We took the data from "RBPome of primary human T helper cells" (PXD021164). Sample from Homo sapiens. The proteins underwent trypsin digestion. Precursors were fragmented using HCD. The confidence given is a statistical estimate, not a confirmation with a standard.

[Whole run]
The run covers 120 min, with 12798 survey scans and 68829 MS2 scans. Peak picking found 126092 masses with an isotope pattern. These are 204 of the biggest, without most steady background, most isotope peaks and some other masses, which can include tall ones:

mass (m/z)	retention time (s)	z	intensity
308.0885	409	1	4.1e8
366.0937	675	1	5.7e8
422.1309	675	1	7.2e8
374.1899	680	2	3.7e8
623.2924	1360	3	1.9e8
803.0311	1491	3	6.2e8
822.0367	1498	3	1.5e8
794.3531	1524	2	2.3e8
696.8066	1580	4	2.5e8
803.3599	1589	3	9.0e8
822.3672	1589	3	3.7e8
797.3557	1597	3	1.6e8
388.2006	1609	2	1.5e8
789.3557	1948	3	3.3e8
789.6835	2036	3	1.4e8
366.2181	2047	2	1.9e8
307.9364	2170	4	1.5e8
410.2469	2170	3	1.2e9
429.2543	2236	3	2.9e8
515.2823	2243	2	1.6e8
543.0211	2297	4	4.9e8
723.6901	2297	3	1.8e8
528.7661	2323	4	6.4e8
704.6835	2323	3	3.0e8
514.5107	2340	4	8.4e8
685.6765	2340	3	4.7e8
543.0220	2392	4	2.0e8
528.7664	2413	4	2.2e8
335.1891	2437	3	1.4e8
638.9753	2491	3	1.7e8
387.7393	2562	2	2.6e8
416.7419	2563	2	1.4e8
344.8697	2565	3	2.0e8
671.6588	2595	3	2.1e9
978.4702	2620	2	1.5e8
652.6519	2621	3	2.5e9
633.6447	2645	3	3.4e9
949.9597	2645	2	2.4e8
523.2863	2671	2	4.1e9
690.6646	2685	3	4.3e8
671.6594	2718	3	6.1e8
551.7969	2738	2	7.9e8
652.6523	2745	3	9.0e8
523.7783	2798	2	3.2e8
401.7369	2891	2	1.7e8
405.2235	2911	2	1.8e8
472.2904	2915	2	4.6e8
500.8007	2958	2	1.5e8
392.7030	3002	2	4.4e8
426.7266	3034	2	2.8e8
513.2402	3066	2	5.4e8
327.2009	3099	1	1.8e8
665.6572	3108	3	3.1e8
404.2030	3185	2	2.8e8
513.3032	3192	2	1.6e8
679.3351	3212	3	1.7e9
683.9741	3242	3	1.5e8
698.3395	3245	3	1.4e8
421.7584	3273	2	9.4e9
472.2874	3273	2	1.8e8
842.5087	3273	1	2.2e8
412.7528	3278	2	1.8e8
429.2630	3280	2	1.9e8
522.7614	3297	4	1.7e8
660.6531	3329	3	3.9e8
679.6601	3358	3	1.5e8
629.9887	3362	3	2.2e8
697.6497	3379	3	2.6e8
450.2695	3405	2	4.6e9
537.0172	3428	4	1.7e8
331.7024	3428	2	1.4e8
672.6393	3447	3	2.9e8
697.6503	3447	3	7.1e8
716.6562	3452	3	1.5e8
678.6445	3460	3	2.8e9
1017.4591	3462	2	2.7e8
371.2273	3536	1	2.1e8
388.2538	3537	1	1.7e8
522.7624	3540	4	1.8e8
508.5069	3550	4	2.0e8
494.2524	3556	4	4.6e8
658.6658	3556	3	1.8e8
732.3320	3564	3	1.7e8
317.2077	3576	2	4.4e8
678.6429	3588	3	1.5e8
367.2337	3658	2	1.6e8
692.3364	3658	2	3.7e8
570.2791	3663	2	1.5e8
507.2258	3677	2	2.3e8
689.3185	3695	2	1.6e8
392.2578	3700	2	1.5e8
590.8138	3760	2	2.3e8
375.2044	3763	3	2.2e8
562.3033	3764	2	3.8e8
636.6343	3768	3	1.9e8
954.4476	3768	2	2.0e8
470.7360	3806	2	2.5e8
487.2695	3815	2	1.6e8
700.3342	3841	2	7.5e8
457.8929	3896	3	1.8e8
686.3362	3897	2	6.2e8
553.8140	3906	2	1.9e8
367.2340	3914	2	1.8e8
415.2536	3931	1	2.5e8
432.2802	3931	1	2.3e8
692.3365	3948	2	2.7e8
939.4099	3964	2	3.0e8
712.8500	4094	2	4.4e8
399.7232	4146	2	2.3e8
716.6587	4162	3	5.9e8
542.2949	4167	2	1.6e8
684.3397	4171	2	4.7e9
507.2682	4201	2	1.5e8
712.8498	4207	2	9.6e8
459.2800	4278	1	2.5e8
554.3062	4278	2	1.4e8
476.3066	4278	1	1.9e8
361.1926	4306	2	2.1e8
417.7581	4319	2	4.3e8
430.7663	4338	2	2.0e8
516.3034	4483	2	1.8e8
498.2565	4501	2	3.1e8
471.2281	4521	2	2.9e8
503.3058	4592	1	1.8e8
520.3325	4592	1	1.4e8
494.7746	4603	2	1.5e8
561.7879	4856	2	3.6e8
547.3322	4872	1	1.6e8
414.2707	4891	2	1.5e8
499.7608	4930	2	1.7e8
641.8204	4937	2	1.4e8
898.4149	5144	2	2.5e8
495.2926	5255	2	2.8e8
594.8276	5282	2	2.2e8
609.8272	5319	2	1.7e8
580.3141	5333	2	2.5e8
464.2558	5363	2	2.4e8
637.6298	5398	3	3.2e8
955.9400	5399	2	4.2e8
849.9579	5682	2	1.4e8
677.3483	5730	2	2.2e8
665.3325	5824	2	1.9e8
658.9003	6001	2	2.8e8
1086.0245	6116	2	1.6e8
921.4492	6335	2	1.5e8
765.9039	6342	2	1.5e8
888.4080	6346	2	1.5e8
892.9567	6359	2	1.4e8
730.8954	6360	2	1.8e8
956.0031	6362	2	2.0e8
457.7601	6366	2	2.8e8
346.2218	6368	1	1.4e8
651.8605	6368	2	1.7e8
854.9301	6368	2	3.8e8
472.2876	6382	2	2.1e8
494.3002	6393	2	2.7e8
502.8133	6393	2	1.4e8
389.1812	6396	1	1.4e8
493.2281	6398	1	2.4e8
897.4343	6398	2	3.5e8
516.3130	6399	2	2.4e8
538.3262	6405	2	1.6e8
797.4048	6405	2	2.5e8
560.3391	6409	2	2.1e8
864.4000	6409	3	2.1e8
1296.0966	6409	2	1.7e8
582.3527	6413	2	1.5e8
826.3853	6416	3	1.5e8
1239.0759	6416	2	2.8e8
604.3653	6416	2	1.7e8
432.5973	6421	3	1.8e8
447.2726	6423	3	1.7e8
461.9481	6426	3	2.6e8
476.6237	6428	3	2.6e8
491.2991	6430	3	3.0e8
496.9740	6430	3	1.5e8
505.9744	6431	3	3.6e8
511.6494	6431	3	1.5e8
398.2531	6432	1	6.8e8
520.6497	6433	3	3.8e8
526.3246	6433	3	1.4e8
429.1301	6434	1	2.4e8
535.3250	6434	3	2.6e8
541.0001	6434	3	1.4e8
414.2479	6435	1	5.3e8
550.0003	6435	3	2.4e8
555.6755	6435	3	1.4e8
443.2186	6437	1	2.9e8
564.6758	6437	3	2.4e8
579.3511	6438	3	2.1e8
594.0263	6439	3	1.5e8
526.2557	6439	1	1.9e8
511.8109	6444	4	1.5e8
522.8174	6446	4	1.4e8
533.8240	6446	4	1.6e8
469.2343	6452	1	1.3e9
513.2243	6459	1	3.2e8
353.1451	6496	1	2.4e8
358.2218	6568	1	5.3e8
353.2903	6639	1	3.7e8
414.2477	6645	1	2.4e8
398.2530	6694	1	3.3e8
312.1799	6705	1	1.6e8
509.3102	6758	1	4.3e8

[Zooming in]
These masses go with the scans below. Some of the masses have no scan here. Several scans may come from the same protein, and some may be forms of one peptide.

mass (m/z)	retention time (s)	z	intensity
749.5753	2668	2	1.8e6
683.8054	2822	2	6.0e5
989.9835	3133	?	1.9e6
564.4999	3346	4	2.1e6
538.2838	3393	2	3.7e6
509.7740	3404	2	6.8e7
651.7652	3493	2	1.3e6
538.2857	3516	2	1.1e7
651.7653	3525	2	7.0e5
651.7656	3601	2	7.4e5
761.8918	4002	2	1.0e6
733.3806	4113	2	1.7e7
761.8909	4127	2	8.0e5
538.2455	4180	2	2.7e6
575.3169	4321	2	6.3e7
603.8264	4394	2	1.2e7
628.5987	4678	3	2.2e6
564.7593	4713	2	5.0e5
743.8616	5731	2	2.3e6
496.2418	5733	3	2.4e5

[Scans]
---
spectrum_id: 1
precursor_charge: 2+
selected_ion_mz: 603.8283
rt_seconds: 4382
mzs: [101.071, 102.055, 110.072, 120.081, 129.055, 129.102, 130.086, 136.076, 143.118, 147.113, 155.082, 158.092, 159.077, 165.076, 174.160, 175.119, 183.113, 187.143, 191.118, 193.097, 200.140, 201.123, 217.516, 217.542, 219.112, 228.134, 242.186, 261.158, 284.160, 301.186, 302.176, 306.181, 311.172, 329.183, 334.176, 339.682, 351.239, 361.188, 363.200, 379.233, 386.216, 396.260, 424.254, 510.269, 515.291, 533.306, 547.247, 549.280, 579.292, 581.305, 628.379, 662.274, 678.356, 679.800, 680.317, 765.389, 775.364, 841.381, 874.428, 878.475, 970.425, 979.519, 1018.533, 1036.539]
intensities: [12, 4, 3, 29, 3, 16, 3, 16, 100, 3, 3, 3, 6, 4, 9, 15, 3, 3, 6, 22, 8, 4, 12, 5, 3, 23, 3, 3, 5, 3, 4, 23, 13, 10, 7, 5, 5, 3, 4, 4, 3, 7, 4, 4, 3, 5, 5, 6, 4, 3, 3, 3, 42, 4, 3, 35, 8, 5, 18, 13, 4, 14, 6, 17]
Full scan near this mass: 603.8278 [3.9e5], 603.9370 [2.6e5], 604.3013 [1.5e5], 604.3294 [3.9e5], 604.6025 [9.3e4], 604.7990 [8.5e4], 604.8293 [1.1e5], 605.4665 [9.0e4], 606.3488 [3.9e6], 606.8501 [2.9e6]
Shortlist:
- (cam)-LGTLSPAFSTR | leaning, 80%
- something unlisted | doubtful, 20%
Peak annotations: 120.081 imm. F; 143.118 a1+; 158.092 y1-NH3+; 159.077 internal GT; 175.119 y1+; 183.113 internal LS-H2O; 191.118 internal AF-CO; 200.140 a2+; 201.123 internal LS; 219.112 internal AF; 228.134 b2+; 301.186 a3+; 311.172 b3-H2O+; 329.183 b3+; 339.682 y6++; 363.200 y3+; 424.254 b4-H2O+; 510.269 y4+; 581.305 y5+; 678.356 y6+; 765.389 y7+; 878.475 y8+; 979.519 y9+; 1018.533 y10-H2O+; 1036.539 y10+

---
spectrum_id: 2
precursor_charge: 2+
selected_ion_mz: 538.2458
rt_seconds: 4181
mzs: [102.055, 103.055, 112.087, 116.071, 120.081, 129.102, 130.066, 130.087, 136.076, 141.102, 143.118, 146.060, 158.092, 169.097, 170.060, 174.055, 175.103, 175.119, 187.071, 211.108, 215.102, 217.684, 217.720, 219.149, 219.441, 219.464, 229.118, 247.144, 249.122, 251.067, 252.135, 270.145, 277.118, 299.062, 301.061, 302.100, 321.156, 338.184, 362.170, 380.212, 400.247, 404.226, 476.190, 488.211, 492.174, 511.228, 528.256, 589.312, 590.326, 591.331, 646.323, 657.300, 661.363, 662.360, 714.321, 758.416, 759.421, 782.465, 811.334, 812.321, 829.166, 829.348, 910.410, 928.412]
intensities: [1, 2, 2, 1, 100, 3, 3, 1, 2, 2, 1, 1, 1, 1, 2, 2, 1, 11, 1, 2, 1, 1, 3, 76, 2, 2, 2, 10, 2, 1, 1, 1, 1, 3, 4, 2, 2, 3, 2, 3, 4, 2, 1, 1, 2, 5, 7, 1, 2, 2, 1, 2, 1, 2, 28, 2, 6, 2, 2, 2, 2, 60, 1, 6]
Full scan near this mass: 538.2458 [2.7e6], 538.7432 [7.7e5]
Shortlist:
- FVDGEW(kyn)YR | fairly confident, 90%
Peak annotations: 102.055 imm. E; 112.087 imm. R-NH3; 120.081 imm. F; 136.076 imm. Y; 158.092 y1-NH3+; 175.119 y1+; 187.071 internal GE; 215.102 internal VD; 219.149 a2+; 247.144 b2+; 302.100 internal DGE; 321.156 y2-NH3+; 338.184 y2+; 362.170 b3+; 492.174 internal DGEW(kyn); 511.228 y3-NH3+; 528.256 y3+; 657.300 y4+; 714.321 y5+; 811.334 y6-H2O+; 812.321 y6-NH3+; 829.348 y6+; 910.410 y7-H2O+; 928.412 y7+

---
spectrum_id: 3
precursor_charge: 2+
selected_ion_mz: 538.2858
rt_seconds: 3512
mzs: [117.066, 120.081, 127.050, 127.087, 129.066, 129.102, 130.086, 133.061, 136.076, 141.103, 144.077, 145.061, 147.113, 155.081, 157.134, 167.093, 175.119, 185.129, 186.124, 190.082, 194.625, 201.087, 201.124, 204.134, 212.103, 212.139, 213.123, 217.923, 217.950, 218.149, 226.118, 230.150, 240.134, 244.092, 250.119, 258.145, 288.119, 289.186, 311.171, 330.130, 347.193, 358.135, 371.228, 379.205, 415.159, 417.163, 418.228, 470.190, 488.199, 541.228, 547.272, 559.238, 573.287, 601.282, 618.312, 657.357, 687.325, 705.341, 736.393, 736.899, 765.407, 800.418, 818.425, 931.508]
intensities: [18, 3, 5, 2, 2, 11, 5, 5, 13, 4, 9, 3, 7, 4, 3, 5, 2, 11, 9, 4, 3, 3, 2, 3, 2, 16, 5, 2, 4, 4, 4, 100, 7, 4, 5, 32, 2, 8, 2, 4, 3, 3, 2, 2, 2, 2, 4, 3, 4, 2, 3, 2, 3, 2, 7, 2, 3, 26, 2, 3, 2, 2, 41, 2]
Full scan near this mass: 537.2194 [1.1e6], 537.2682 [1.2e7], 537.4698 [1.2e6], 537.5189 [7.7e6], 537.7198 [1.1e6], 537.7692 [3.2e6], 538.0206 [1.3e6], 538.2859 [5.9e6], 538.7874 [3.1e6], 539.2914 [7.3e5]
Shortlist:
- (cam)-SLLSAEEAAK | leaning, 80%
- something unlisted | doubtful, 20%
Peak annotations: 117.066 a1+; 129.102 y1-H2O+; 130.086 y1-NH3+; 145.061 b1+; 147.113 y1+; 201.087 internal AE; 201.124 y2-NH3+; 218.149 y2+; 230.150 a2+; 240.134 b2-H2O+; 258.145 b2+; 288.119 internal SAE; 289.186 y3+; 330.130 internal AEE; 371.228 b3+; 417.163 internal SAEE; 418.228 y4+; 547.272 y5+; 601.282 y6-NH3+; 618.312 y6+; 687.325 y7-H2O+; 705.341 y7+; 800.418 y8-H2O+; 818.425 y8+; 931.508 y9+

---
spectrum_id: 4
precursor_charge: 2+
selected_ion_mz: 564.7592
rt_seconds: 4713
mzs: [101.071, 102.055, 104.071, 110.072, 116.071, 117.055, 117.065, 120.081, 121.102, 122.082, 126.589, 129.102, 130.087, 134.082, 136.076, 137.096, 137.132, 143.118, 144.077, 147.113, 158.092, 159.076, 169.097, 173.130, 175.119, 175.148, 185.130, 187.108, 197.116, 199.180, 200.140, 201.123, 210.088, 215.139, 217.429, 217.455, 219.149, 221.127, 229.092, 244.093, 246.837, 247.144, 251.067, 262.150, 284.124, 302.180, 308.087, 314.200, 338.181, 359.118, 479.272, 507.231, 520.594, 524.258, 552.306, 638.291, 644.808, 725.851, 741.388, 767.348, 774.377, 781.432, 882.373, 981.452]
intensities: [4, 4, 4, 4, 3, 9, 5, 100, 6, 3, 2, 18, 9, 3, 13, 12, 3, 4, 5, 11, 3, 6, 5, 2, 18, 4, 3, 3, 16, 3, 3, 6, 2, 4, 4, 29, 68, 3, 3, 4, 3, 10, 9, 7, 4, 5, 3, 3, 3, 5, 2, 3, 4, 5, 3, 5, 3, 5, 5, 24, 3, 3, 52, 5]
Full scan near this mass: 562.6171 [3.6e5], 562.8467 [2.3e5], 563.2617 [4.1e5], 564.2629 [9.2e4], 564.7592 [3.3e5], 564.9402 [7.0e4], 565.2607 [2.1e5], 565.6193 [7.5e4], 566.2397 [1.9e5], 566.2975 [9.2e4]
Against scan 2, the neutral mass is about 53.03 Da heavier. Recurring here: that scan's b2+, y1+ and y2+. Moved by the same mass: scan 2's y5+ to 767.348, y6+ to 882.373, y7+ to 981.452.
Shortlist:
- FVDGE(cam)WYR | leaning, 70%
- something unlisted | doubtful, 30%
Peak annotations: 120.081 imm. F; 136.076 imm. Y; 158.092 y1-NH3+; 175.119 y1+; 219.149 a2+; 244.093 internal GE(cam); 247.144 b2+; 338.181 y2+; 359.118 internal DGE(cam); 507.231 y3-NH3+; 524.258 y3+; 767.348 y5+; 882.373 y6+; 981.452 y7+

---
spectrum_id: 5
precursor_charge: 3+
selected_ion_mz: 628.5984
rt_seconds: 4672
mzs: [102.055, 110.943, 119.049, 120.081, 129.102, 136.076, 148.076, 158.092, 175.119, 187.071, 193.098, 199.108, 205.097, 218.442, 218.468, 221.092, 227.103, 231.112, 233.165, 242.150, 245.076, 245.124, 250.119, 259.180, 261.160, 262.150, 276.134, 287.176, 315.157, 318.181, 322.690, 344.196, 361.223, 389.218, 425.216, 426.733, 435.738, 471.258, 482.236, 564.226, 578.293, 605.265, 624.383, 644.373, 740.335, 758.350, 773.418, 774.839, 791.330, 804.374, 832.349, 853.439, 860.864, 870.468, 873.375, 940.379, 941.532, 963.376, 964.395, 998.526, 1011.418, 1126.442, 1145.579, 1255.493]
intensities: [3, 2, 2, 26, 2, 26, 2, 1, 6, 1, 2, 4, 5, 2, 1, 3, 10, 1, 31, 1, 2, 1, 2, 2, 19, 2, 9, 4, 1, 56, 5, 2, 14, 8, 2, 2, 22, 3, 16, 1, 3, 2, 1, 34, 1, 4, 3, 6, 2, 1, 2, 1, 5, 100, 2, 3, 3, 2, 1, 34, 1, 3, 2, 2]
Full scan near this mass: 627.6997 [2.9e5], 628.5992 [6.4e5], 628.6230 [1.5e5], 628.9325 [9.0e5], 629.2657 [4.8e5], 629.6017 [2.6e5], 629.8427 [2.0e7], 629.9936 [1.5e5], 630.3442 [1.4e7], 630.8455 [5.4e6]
Shortlist:
- YGDFRADDADEFGYSR | confident, 99%
Peak annotations: 102.055 imm. E; 120.081 imm. F; 136.076 imm. Y; 158.092 y1-NH3+; 175.119 y1+; 193.098 a2+; 221.092 b2+; 245.124 y2-NH3+; 262.150 y2+; 315.157 y5++; 425.216 y3+; 482.236 y4+; 740.335 y6-H2O+; 758.350 y6+; 774.839 y13++; 832.349 y14++; 860.864 y15++; 873.375 y7+; 940.379 b8+; 1011.418 b9+; 1126.442 b10+; 1255.493 b11+

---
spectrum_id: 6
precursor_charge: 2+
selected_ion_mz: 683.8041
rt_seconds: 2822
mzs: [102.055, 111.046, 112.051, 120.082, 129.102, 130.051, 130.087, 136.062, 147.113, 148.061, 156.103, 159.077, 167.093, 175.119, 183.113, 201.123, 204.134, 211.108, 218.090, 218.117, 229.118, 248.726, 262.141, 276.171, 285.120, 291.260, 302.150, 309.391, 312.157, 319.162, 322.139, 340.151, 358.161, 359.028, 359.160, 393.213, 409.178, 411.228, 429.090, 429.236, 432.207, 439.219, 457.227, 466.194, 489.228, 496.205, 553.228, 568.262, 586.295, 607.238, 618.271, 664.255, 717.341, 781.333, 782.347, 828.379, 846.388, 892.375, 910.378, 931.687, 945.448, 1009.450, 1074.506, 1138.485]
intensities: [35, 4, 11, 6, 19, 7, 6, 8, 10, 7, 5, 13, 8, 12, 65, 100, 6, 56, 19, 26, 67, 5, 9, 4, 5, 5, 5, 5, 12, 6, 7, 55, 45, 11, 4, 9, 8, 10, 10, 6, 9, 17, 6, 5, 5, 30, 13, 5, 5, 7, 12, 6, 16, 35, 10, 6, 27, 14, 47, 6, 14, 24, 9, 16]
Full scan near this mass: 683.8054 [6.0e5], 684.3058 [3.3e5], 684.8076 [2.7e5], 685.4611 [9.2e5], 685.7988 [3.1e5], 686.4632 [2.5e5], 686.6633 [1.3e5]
Shortlist:
- EVEVEVESM(ox)D(cam)K | tentative, 50%
- EVEVEVE(cam)SM(ox)DK | doubtful, 25%
- something unlisted | doubtful, 25%
Positional isomers that this scan does not fully resolve.
Peak annotations (first sequence): 102.055 a1+; 129.102 y1-H2O+; 130.087 y1-NH3+; 147.113 y1+; 201.123 a2+; 211.108 b2-H2O+; 229.118 b2+; 319.162 y2+; 340.151 b3-H2O+; 358.161 b3+; 429.236 a4+; 439.219 b4-H2O+; 457.227 b4+; 466.194 y3+; 489.228 y4-CH4SO+; 553.228 y4+; 568.262 b5-H2O+; 618.271 y5-CH4SO+; 664.255 y5-H2O+; 717.341 y6-CH4SO+; 781.333 y6+; 846.388 y7-CH4SO+; 892.375 y7-H2O+; 910.378 y7+; 945.448 y8-CH4SO+; 1009.450 y8+; 1138.485 y9+

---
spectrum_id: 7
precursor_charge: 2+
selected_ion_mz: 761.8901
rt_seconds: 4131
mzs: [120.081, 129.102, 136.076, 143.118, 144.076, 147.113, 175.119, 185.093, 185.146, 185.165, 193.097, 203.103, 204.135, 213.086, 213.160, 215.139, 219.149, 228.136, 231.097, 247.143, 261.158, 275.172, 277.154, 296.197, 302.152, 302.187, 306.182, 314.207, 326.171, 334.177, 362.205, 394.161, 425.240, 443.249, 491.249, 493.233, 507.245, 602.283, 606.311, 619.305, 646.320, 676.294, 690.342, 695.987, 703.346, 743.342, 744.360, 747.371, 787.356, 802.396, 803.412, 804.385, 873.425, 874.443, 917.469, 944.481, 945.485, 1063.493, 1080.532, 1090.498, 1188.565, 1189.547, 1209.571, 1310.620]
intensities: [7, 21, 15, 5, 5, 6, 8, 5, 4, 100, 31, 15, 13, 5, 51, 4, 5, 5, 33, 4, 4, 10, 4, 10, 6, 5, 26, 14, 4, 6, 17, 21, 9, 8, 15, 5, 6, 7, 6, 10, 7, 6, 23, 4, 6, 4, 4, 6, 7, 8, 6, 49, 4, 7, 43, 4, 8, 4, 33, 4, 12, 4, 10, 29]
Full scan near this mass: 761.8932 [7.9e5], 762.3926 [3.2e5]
Shortlist: no reliable match

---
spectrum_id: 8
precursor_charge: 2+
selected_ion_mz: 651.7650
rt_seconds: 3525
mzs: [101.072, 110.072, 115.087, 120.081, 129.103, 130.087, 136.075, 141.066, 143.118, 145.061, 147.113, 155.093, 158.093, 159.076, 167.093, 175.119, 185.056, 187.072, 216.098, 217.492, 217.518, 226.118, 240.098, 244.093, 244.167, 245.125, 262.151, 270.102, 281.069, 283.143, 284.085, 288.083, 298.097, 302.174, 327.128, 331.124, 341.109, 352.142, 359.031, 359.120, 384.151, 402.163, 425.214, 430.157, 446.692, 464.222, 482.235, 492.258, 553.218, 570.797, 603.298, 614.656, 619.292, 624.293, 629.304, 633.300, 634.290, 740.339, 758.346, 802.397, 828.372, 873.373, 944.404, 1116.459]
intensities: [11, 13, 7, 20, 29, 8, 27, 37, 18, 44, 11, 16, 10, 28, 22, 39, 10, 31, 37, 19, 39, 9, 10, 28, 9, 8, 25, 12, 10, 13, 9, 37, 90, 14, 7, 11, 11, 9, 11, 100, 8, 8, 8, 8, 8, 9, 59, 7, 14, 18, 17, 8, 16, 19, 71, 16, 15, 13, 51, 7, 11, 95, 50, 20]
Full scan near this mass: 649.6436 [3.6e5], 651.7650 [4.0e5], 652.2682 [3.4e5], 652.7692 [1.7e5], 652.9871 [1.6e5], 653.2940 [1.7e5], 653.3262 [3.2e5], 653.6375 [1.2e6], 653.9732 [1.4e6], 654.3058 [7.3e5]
Against scan 5, this peptide measures about 581.26 Da lighter. Recurring here: that scan's y1+, y2+, y3+, y4+, y6+ and y7+. Moved by the same mass: that scan's b8+ to 359.120 (b3+ here), b9+ to 430.157 (b4+ here).
Shortlist:
- ADD(cam)ADEFGYSR | tentative, 60%
- (cam)-ADDADEFGYSR | doubtful, 10%
- something unlisted | doubtful, 30%
Positional isomers that this scan does not fully resolve.
Peak annotations (first sequence): 120.081 imm. F; 136.075 imm. Y; 158.093 y1-NH3+; 159.076 a2+; 175.119 y1+; 187.072 b2+; 216.098 internal D(cam)A-CO; 244.093 internal D(cam)A; 245.125 y2-NH3+; 262.151 y2+; 288.083 internal DD(cam); 331.124 a3+; 341.109 b3-H2O+; 359.120 b3+; 402.163 a4+; 425.214 y3+; 430.157 b4+; 464.222 y4-H2O+; 482.235 y4+; 629.304 y5+; 740.339 y6-H2O+; 758.346 y6+; 873.373 y7+; 944.404 y8+; 1116.459 y9+

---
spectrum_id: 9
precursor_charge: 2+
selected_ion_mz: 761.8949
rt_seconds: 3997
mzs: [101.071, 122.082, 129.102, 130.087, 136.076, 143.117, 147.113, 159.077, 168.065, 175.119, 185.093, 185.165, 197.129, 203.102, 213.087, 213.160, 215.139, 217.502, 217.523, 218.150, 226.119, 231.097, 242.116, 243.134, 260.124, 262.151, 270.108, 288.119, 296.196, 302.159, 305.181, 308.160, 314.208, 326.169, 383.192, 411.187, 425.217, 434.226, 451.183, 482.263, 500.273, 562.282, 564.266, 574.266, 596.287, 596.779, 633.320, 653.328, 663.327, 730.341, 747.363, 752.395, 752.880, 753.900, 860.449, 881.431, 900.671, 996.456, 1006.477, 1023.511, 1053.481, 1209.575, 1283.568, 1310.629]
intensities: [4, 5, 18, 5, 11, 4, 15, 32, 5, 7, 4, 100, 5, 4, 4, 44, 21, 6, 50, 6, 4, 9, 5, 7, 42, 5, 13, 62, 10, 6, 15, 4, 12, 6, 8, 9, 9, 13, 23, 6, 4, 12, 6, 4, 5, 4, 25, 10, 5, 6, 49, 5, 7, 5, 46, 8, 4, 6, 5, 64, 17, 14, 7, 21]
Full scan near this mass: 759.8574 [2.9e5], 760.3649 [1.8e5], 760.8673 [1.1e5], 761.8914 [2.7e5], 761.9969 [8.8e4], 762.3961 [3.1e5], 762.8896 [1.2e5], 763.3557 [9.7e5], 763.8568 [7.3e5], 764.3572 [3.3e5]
Shortlist:
- VITE(cam)YLNAQESAK | fairly confident, 90%
Peak annotations: 101.071 imm. Q; 129.102 y1-H2O+; 130.087 y1-NH3+; 136.076 imm. Y; 147.113 y1+; 159.077 internal SA; 185.165 a2+; 197.129 internal IT-H2O; 213.160 b2+; 215.139 internal IT; 218.150 y2+; 260.124 internal TE(cam)-CO; 270.108 internal TE(cam)-H2O; 288.119 internal TE(cam); 296.196 b3-H2O+; 305.181 y3+; 308.160 y6-H2O++; 314.208 b3+; 434.226 y4+; 451.183 internal TE(cam)Y; 482.263 b4-H2O+; 500.273 b4+; 562.282 y5+; 564.266 internal ITE(cam)Y; 596.287 y10-H2O++; 596.779 y10-NH3++; 633.320 y6+; 663.327 b5+; 730.341 y7-NH3+; 747.363 y7+; 752.880 prec-H2O++; 860.449 y8+; 1006.477 y9-NH3+; 1023.511 y9+; 1209.575 y10+; 1310.629 y11+

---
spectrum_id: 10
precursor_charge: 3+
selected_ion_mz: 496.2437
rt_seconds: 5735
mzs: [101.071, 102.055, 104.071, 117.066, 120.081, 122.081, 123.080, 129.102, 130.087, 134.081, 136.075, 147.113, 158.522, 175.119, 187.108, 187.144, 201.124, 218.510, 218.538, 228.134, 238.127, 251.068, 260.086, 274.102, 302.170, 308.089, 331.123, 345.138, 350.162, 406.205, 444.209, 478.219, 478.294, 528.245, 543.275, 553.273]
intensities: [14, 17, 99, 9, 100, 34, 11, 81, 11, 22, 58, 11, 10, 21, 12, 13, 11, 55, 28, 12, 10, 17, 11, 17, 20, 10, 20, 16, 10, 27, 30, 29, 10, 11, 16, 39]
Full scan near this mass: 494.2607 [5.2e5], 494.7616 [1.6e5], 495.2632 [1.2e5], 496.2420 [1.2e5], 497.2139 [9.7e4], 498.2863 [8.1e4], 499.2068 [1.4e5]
Shortlist:
- SE(cam)AVVEYVFSGSR | doubtful, 35%
- (cam)-SEAVVEYVFSGSR | doubtful, 35%
- something unlisted | doubtful, 30%
Positional isomers that this scan does not fully resolve.
Peak annotations (first sequence): 102.055 imm. E; 120.081 imm. F; 136.075 imm. Y; 175.119 y1+; 274.102 b2+; 345.138 b3+; 406.205 y4+; 444.209 b4+; 543.275 b5+; 553.273 y5+

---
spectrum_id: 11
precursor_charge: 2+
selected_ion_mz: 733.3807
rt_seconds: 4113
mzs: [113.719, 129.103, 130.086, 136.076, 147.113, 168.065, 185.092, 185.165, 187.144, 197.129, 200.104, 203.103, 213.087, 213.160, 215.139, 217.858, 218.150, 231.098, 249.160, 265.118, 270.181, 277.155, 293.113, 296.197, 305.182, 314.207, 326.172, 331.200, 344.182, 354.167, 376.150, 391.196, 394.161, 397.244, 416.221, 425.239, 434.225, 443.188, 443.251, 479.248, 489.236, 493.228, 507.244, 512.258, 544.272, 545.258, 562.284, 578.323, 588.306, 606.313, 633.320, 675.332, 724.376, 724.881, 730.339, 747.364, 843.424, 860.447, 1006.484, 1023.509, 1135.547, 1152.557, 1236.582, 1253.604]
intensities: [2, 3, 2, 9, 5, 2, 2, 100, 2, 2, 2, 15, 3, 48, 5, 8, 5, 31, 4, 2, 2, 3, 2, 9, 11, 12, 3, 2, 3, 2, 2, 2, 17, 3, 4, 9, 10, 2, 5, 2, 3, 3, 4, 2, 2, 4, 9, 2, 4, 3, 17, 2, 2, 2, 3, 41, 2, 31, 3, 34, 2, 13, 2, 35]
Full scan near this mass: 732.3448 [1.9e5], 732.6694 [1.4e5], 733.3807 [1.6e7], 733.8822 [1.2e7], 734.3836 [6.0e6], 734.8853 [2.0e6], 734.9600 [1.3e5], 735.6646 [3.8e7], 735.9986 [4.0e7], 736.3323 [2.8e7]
Against scan 9, the neutral mass is about 57.03 Da lighter. Shared peaks include scan 9's y2+, y3+, y4+, y5+, y6+, y7+, y8+ and y9+. Shifted by that mass: scan 9's b4+ to 443.251, b5+ to 606.313, y10+ to 1152.557, y11+ to 1253.604.
Shortlist:
- VITEYLNAQESAK | confident, 99%
Peak annotations: 129.103 y1-H2O+; 130.086 y1-NH3+; 136.076 imm. Y; 147.113 y1+; 185.165 a2+; 187.144 internal IT-CO; 197.129 internal IT-H2O; 200.104 internal AQ; 203.103 internal TE-CO; 213.087 internal TE-H2O; 213.160 b2+; 215.139 internal IT; 218.150 y2+; 231.098 internal TE; 249.160 internal YL-CO; 265.118 internal EY-CO; 277.155 internal YL; 293.113 internal EY; 296.197 b3-H2O+; 305.182 y3+; 314.207 b3+; 326.172 internal ITE-H2O; 344.182 internal ITE; 376.150 internal TEY-H2O; 391.196 internal YLN; 394.161 internal TEY; 425.239 b4-H2O+; 434.225 y4+; 443.188 internal NAQE; 443.251 b4+; 507.244 internal ITEY; 512.258 y9++; 544.272 y5-H2O+; 545.258 y5-NH3+; 562.284 y5+; 578.323 a5+; 588.306 b5-H2O+; 606.313 b5+; 633.320 y6+; 675.332 y12-NH3++; 724.376 prec-H2O++; 724.881 prec-H2O++ M+1; 730.339 y7-NH3+; 747.364 y7+; 843.424 y8-NH3+; 860.447 y8+; 1006.484 y9-NH3+; 1023.509 y9+; 1152.557 y10+; 1236.582 y11-NH3+; 1253.604 y11+

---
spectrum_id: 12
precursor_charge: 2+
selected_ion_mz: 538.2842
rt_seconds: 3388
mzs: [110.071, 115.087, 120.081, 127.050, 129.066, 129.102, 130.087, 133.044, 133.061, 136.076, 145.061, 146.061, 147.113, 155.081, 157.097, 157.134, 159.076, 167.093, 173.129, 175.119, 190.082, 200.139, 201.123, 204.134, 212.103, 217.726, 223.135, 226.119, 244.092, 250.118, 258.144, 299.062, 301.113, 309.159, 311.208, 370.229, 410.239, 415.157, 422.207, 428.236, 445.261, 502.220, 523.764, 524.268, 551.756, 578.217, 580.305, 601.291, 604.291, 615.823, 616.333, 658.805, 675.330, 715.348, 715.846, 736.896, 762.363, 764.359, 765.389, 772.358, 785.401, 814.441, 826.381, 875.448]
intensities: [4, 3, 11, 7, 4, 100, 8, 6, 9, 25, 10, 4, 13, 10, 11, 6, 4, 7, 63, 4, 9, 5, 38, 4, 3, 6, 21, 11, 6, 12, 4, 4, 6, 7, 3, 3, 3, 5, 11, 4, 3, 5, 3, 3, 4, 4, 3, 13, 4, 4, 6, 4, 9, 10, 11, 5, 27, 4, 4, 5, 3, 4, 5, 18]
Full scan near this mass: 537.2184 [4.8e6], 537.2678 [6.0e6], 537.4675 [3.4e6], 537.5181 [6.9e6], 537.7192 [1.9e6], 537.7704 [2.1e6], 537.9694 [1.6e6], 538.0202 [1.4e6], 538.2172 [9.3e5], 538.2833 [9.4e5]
Shortlist:
- SLLSAEE(cam)AAK | tentative, 40%
- SLLSAE(cam)EAAK | doubtful, 35%
- something unlisted | doubtful, 25%
Positional isomers that this scan does not fully resolve.
Peak annotations (first sequence): 129.102 y1-H2O+; 130.087 y1-NH3+; 147.113 y1+; 173.129 a2+; 200.139 y2-H2O+; 201.123 b2+; 604.291 y5+; 675.330 y6+; 762.363 y7+; 875.448 y8+

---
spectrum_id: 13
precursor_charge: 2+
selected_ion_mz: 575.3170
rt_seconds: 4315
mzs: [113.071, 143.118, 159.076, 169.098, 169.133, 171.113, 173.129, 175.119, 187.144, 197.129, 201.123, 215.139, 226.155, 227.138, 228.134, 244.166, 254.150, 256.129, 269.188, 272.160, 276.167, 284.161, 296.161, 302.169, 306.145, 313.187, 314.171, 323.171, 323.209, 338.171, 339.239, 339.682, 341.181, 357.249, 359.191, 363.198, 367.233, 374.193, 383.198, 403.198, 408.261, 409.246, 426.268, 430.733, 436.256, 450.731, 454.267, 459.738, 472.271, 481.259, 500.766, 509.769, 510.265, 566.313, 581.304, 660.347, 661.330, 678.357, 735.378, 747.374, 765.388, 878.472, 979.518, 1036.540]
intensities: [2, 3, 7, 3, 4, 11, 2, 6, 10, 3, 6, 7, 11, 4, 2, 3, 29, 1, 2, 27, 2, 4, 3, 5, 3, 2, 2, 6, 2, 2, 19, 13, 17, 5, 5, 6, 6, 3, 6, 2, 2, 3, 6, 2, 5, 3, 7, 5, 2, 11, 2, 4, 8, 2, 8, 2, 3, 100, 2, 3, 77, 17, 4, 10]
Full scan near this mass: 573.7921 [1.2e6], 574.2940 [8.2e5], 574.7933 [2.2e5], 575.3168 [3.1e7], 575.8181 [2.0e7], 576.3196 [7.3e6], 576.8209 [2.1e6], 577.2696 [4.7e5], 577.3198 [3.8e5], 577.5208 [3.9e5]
Shortlist:
- LGTLSPAFSTR | confident, 99%
Peak annotations: 143.118 a2+; 159.076 internal GT; 169.098 internal PA; 171.113 b2+; 173.129 internal LS-CO; 175.119 y1+; 187.144 internal TL-CO; 197.129 internal TL-H2O; 201.123 internal LS; 215.139 internal TL; 244.166 a3+; 254.150 b3-H2O+; 256.129 internal SPA; 272.160 b3+; 276.167 y2+; 284.161 internal TLS-H2O; 302.169 internal TLS; 306.145 internal AFS; 339.682 y6++; 359.191 internal GTLS; 363.198 y3+; 367.233 b4-H2O+; 374.193 y7-H2O++; 383.198 y7++; 403.198 internal SPAF; 430.733 y8-H2O++; 454.267 b5-H2O+; 481.259 y9-H2O++; 509.769 y10-H2O++; 510.265 y4+; 566.313 prec-H2O++; 581.304 y5+; 660.347 y6-H2O+; 661.330 y6-NH3+; 678.357 y6+; 747.374 y7-H2O+; 765.388 y7+; 878.472 y8+; 979.518 y9+; 1036.540 y10+

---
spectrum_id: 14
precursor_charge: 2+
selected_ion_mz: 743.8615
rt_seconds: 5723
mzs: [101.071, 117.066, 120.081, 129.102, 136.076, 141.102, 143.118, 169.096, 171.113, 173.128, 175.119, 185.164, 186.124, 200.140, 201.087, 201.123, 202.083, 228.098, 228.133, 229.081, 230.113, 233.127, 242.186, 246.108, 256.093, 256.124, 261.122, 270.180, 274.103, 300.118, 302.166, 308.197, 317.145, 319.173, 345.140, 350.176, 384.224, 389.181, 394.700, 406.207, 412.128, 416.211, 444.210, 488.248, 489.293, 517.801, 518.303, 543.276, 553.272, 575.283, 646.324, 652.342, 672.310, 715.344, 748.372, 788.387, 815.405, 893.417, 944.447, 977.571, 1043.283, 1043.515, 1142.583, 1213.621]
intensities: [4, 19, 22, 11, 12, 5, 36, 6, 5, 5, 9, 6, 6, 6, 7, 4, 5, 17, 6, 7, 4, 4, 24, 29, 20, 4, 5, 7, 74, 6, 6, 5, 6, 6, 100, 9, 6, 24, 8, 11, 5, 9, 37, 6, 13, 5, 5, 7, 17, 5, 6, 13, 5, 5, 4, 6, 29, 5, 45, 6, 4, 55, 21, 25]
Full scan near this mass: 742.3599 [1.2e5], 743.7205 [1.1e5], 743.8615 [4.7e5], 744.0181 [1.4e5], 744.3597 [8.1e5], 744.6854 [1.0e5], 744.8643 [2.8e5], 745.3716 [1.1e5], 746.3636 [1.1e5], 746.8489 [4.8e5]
Shortlist:
- (cam)-SEAVVEYVFSGSR | tentative, 60%
- SE(cam)AVVEYVFSGSR | doubtful, 10%
- something unlisted | doubtful, 30%
Positional isomers that this scan does not fully resolve.
Peak annotations (first sequence): 117.066 a1+; 120.081 imm. F; 136.076 imm. Y; 143.118 internal AV-CO; 171.113 internal AV; 175.119 y1+; 201.087 internal EA; 246.108 a2+; 256.093 b2-H2O+; 270.180 internal AVV; 274.103 b2+; 317.145 a3+; 319.173 y3+; 345.140 b3+; 389.181 y4-NH3+; 406.207 y4+; 416.211 a4+; 444.210 b4+; 543.276 b5+; 553.272 y5+; 652.342 y6+; 815.405 y7+; 944.447 y8+; 1043.515 y9+; 1142.583 y10+; 1213.621 y11+

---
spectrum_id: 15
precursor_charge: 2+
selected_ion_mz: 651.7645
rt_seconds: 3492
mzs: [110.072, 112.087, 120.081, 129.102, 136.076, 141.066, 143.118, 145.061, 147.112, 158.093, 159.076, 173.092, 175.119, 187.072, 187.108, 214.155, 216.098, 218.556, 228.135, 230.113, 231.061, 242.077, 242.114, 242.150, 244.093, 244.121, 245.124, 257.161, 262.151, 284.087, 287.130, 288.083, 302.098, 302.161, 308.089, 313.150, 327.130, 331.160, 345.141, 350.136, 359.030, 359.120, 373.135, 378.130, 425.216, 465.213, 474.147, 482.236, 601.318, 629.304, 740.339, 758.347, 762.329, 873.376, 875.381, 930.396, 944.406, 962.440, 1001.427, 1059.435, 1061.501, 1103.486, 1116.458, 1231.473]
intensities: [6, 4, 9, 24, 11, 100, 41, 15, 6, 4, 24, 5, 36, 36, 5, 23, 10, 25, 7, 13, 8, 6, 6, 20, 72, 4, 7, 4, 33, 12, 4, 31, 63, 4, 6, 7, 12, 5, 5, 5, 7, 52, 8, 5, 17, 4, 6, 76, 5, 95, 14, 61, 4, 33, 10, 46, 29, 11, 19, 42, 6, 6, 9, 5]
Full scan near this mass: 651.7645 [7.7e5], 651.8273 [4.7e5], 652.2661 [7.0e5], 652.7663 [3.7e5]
Relative to scan 5, the neutral mass is about 581.26 Da lighter. Shared peaks include that scan's y1+, y2+, y3+, y4+ and y6+.
Shortlist:
- ADDAD(cam)EFGYSR | leaning, 65%
- (cam)-ADDADEFGYSR | doubtful, 5%
- something unlisted | doubtful, 30%
Positional isomers that this scan does not fully resolve.
Peak annotations (first sequence): 112.087 imm. R-NH3; 120.081 imm. F; 136.076 imm. Y; 158.093 y1-NH3+; 159.076 a2+; 175.119 y1+; 187.072 b2+; 216.098 internal AD(cam)-CO; 231.061 internal DD; 244.093 internal AD(cam); 245.124 y2-NH3+; 262.151 y2+; 284.087 b3-H2O+; 302.098 b3+; 345.141 a4+; 359.120 internal DAD(cam); 373.135 b4+; 425.216 y3+; 465.213 y4-NH3+; 474.147 internal DDAD(cam); 482.236 y4+; 629.304 y5+; 740.339 y6-H2O+; 758.347 y6+; 930.396 y7+; 1001.427 y8+; 1116.458 y9+

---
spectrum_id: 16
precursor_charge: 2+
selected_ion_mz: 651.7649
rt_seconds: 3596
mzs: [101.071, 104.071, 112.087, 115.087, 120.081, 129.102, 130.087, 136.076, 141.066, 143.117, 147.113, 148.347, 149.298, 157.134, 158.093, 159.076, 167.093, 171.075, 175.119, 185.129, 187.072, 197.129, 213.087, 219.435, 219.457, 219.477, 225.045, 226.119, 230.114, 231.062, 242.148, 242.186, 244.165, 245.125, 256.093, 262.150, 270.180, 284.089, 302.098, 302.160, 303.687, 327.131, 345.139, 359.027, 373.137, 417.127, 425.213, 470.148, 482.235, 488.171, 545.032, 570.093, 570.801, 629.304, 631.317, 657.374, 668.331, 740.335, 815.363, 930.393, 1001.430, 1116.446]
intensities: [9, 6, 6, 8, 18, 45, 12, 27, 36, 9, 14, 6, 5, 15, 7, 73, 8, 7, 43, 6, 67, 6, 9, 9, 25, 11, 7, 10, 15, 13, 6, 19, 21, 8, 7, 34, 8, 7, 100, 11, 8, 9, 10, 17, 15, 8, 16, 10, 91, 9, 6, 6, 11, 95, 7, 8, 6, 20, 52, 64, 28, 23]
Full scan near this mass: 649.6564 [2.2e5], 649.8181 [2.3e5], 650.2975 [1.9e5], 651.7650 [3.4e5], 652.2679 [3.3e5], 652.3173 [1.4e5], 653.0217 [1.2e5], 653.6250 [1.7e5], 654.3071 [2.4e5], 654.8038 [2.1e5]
Compared with scan 5, this peptide measures about 581.26 Da lighter. Shared peaks include that scan's y1+, y2+, y3+ and y4+.
Shortlist:
- ADDADE(cam)FGYSR | fairly confident, 85%
- something unlisted | doubtful, 15%
Peak annotations: 112.087 imm. R-NH3; 120.081 imm. F; 136.076 imm. Y; 158.093 y1-NH3+; 159.076 a2+; 175.119 y1+; 187.072 b2+; 231.062 internal DD; 245.125 y2-NH3+; 262.150 y2+; 284.089 b3-H2O+; 302.098 b3+; 345.139 a4+; 373.137 b4+; 417.127 internal DDAD; 425.213 y3+; 470.148 b5-H2O+; 482.235 y4+; 629.304 y5+; 815.363 y6+; 930.393 y7+; 1001.430 y8+; 1116.446 y9+

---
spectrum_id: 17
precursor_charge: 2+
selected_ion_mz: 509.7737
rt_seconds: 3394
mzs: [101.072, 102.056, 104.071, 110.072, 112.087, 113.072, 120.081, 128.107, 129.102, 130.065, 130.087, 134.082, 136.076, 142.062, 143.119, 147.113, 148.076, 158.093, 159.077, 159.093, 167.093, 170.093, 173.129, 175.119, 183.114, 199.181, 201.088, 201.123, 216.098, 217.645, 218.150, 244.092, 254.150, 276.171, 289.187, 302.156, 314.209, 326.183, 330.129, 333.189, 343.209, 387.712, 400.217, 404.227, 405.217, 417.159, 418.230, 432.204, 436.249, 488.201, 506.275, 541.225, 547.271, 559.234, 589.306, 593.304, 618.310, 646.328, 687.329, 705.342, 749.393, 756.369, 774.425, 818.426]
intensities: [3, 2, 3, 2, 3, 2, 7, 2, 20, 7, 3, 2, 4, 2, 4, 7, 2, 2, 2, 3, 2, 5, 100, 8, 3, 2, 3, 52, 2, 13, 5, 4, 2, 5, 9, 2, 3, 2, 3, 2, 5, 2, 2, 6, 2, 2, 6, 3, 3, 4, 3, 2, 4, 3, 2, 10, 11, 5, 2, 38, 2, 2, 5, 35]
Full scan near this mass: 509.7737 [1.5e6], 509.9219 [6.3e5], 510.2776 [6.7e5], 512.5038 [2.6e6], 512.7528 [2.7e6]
Shortlist:
- SLLSAEEAAK | confident, 99%
Peak annotations: 102.056 imm. E; 129.102 y1-H2O+; 130.087 y1-NH3+; 147.113 y1+; 159.077 internal SA; 173.129 a2+; 183.114 b2-H2O+; 201.088 internal AE; 201.123 b2+; 218.150 y2+; 289.187 y3+; 314.209 b3+; 330.129 internal AEE; 400.217 y4-H2O+; 417.159 internal SAEE; 418.230 y4+; 547.271 y5+; 618.310 y6+; 687.329 y7-H2O+; 705.342 y7+; 818.426 y8+

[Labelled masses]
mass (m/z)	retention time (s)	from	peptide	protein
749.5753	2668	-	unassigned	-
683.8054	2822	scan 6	EVEVEVESM(ox)D(cam)K (only a guess)	SND1, if the peptide is right
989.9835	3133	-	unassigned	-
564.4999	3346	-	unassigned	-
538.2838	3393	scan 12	SLLSAEE(cam)AAK (only a guess)	SND1, if the peptide is right
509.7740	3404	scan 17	SLLSAEEAAK	SND1
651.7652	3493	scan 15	ADDAD(cam)EFGYSR (uncertain)	SND1, if the peptide is right
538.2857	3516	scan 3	(cam)-SLLSAEEAAK (uncertain)	SND1, if the peptide is right
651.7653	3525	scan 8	ADD(cam)ADEFGYSR (uncertain)	SND1, if the peptide is right
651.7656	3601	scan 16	ADDADE(cam)FGYSR	SND1
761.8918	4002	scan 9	VITE(cam)YLNAQESAK	SND1
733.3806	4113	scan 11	VITEYLNAQESAK	SND1
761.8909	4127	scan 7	unassigned	-
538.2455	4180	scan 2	FVDGEW(kyn)YR	SND1
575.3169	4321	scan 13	LGTLSPAFSTR	SND1
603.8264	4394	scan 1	(cam)-LGTLSPAFSTR (uncertain)	SND1, if the peptide is right
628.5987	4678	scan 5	YGDFRADDADEFGYSR	SND1
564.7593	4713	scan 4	FVDGE(cam)WYR (uncertain)	SND1, if the peptide is right
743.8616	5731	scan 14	(cam)-SEAVVEYVFSGSR (uncertain)	SND1, if the peptide is right
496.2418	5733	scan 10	SE(cam)AVVEYVFSGSR (only a guess)	SND1, if the peptide is right

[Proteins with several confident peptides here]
- Scans 2, 5, 9, 11, 13, 16 and 17: 6 peptides of Staphylococcal nuclease domain-containing protein 1 (SND1, Q7KZF4). These scans cover residues 642-651, 740-747, 777-787, 874-886 and 895-910 of its 910 residues. Scans 1, 3, 4, 6, 8, 10, 12, 14 and 15 may belong here too.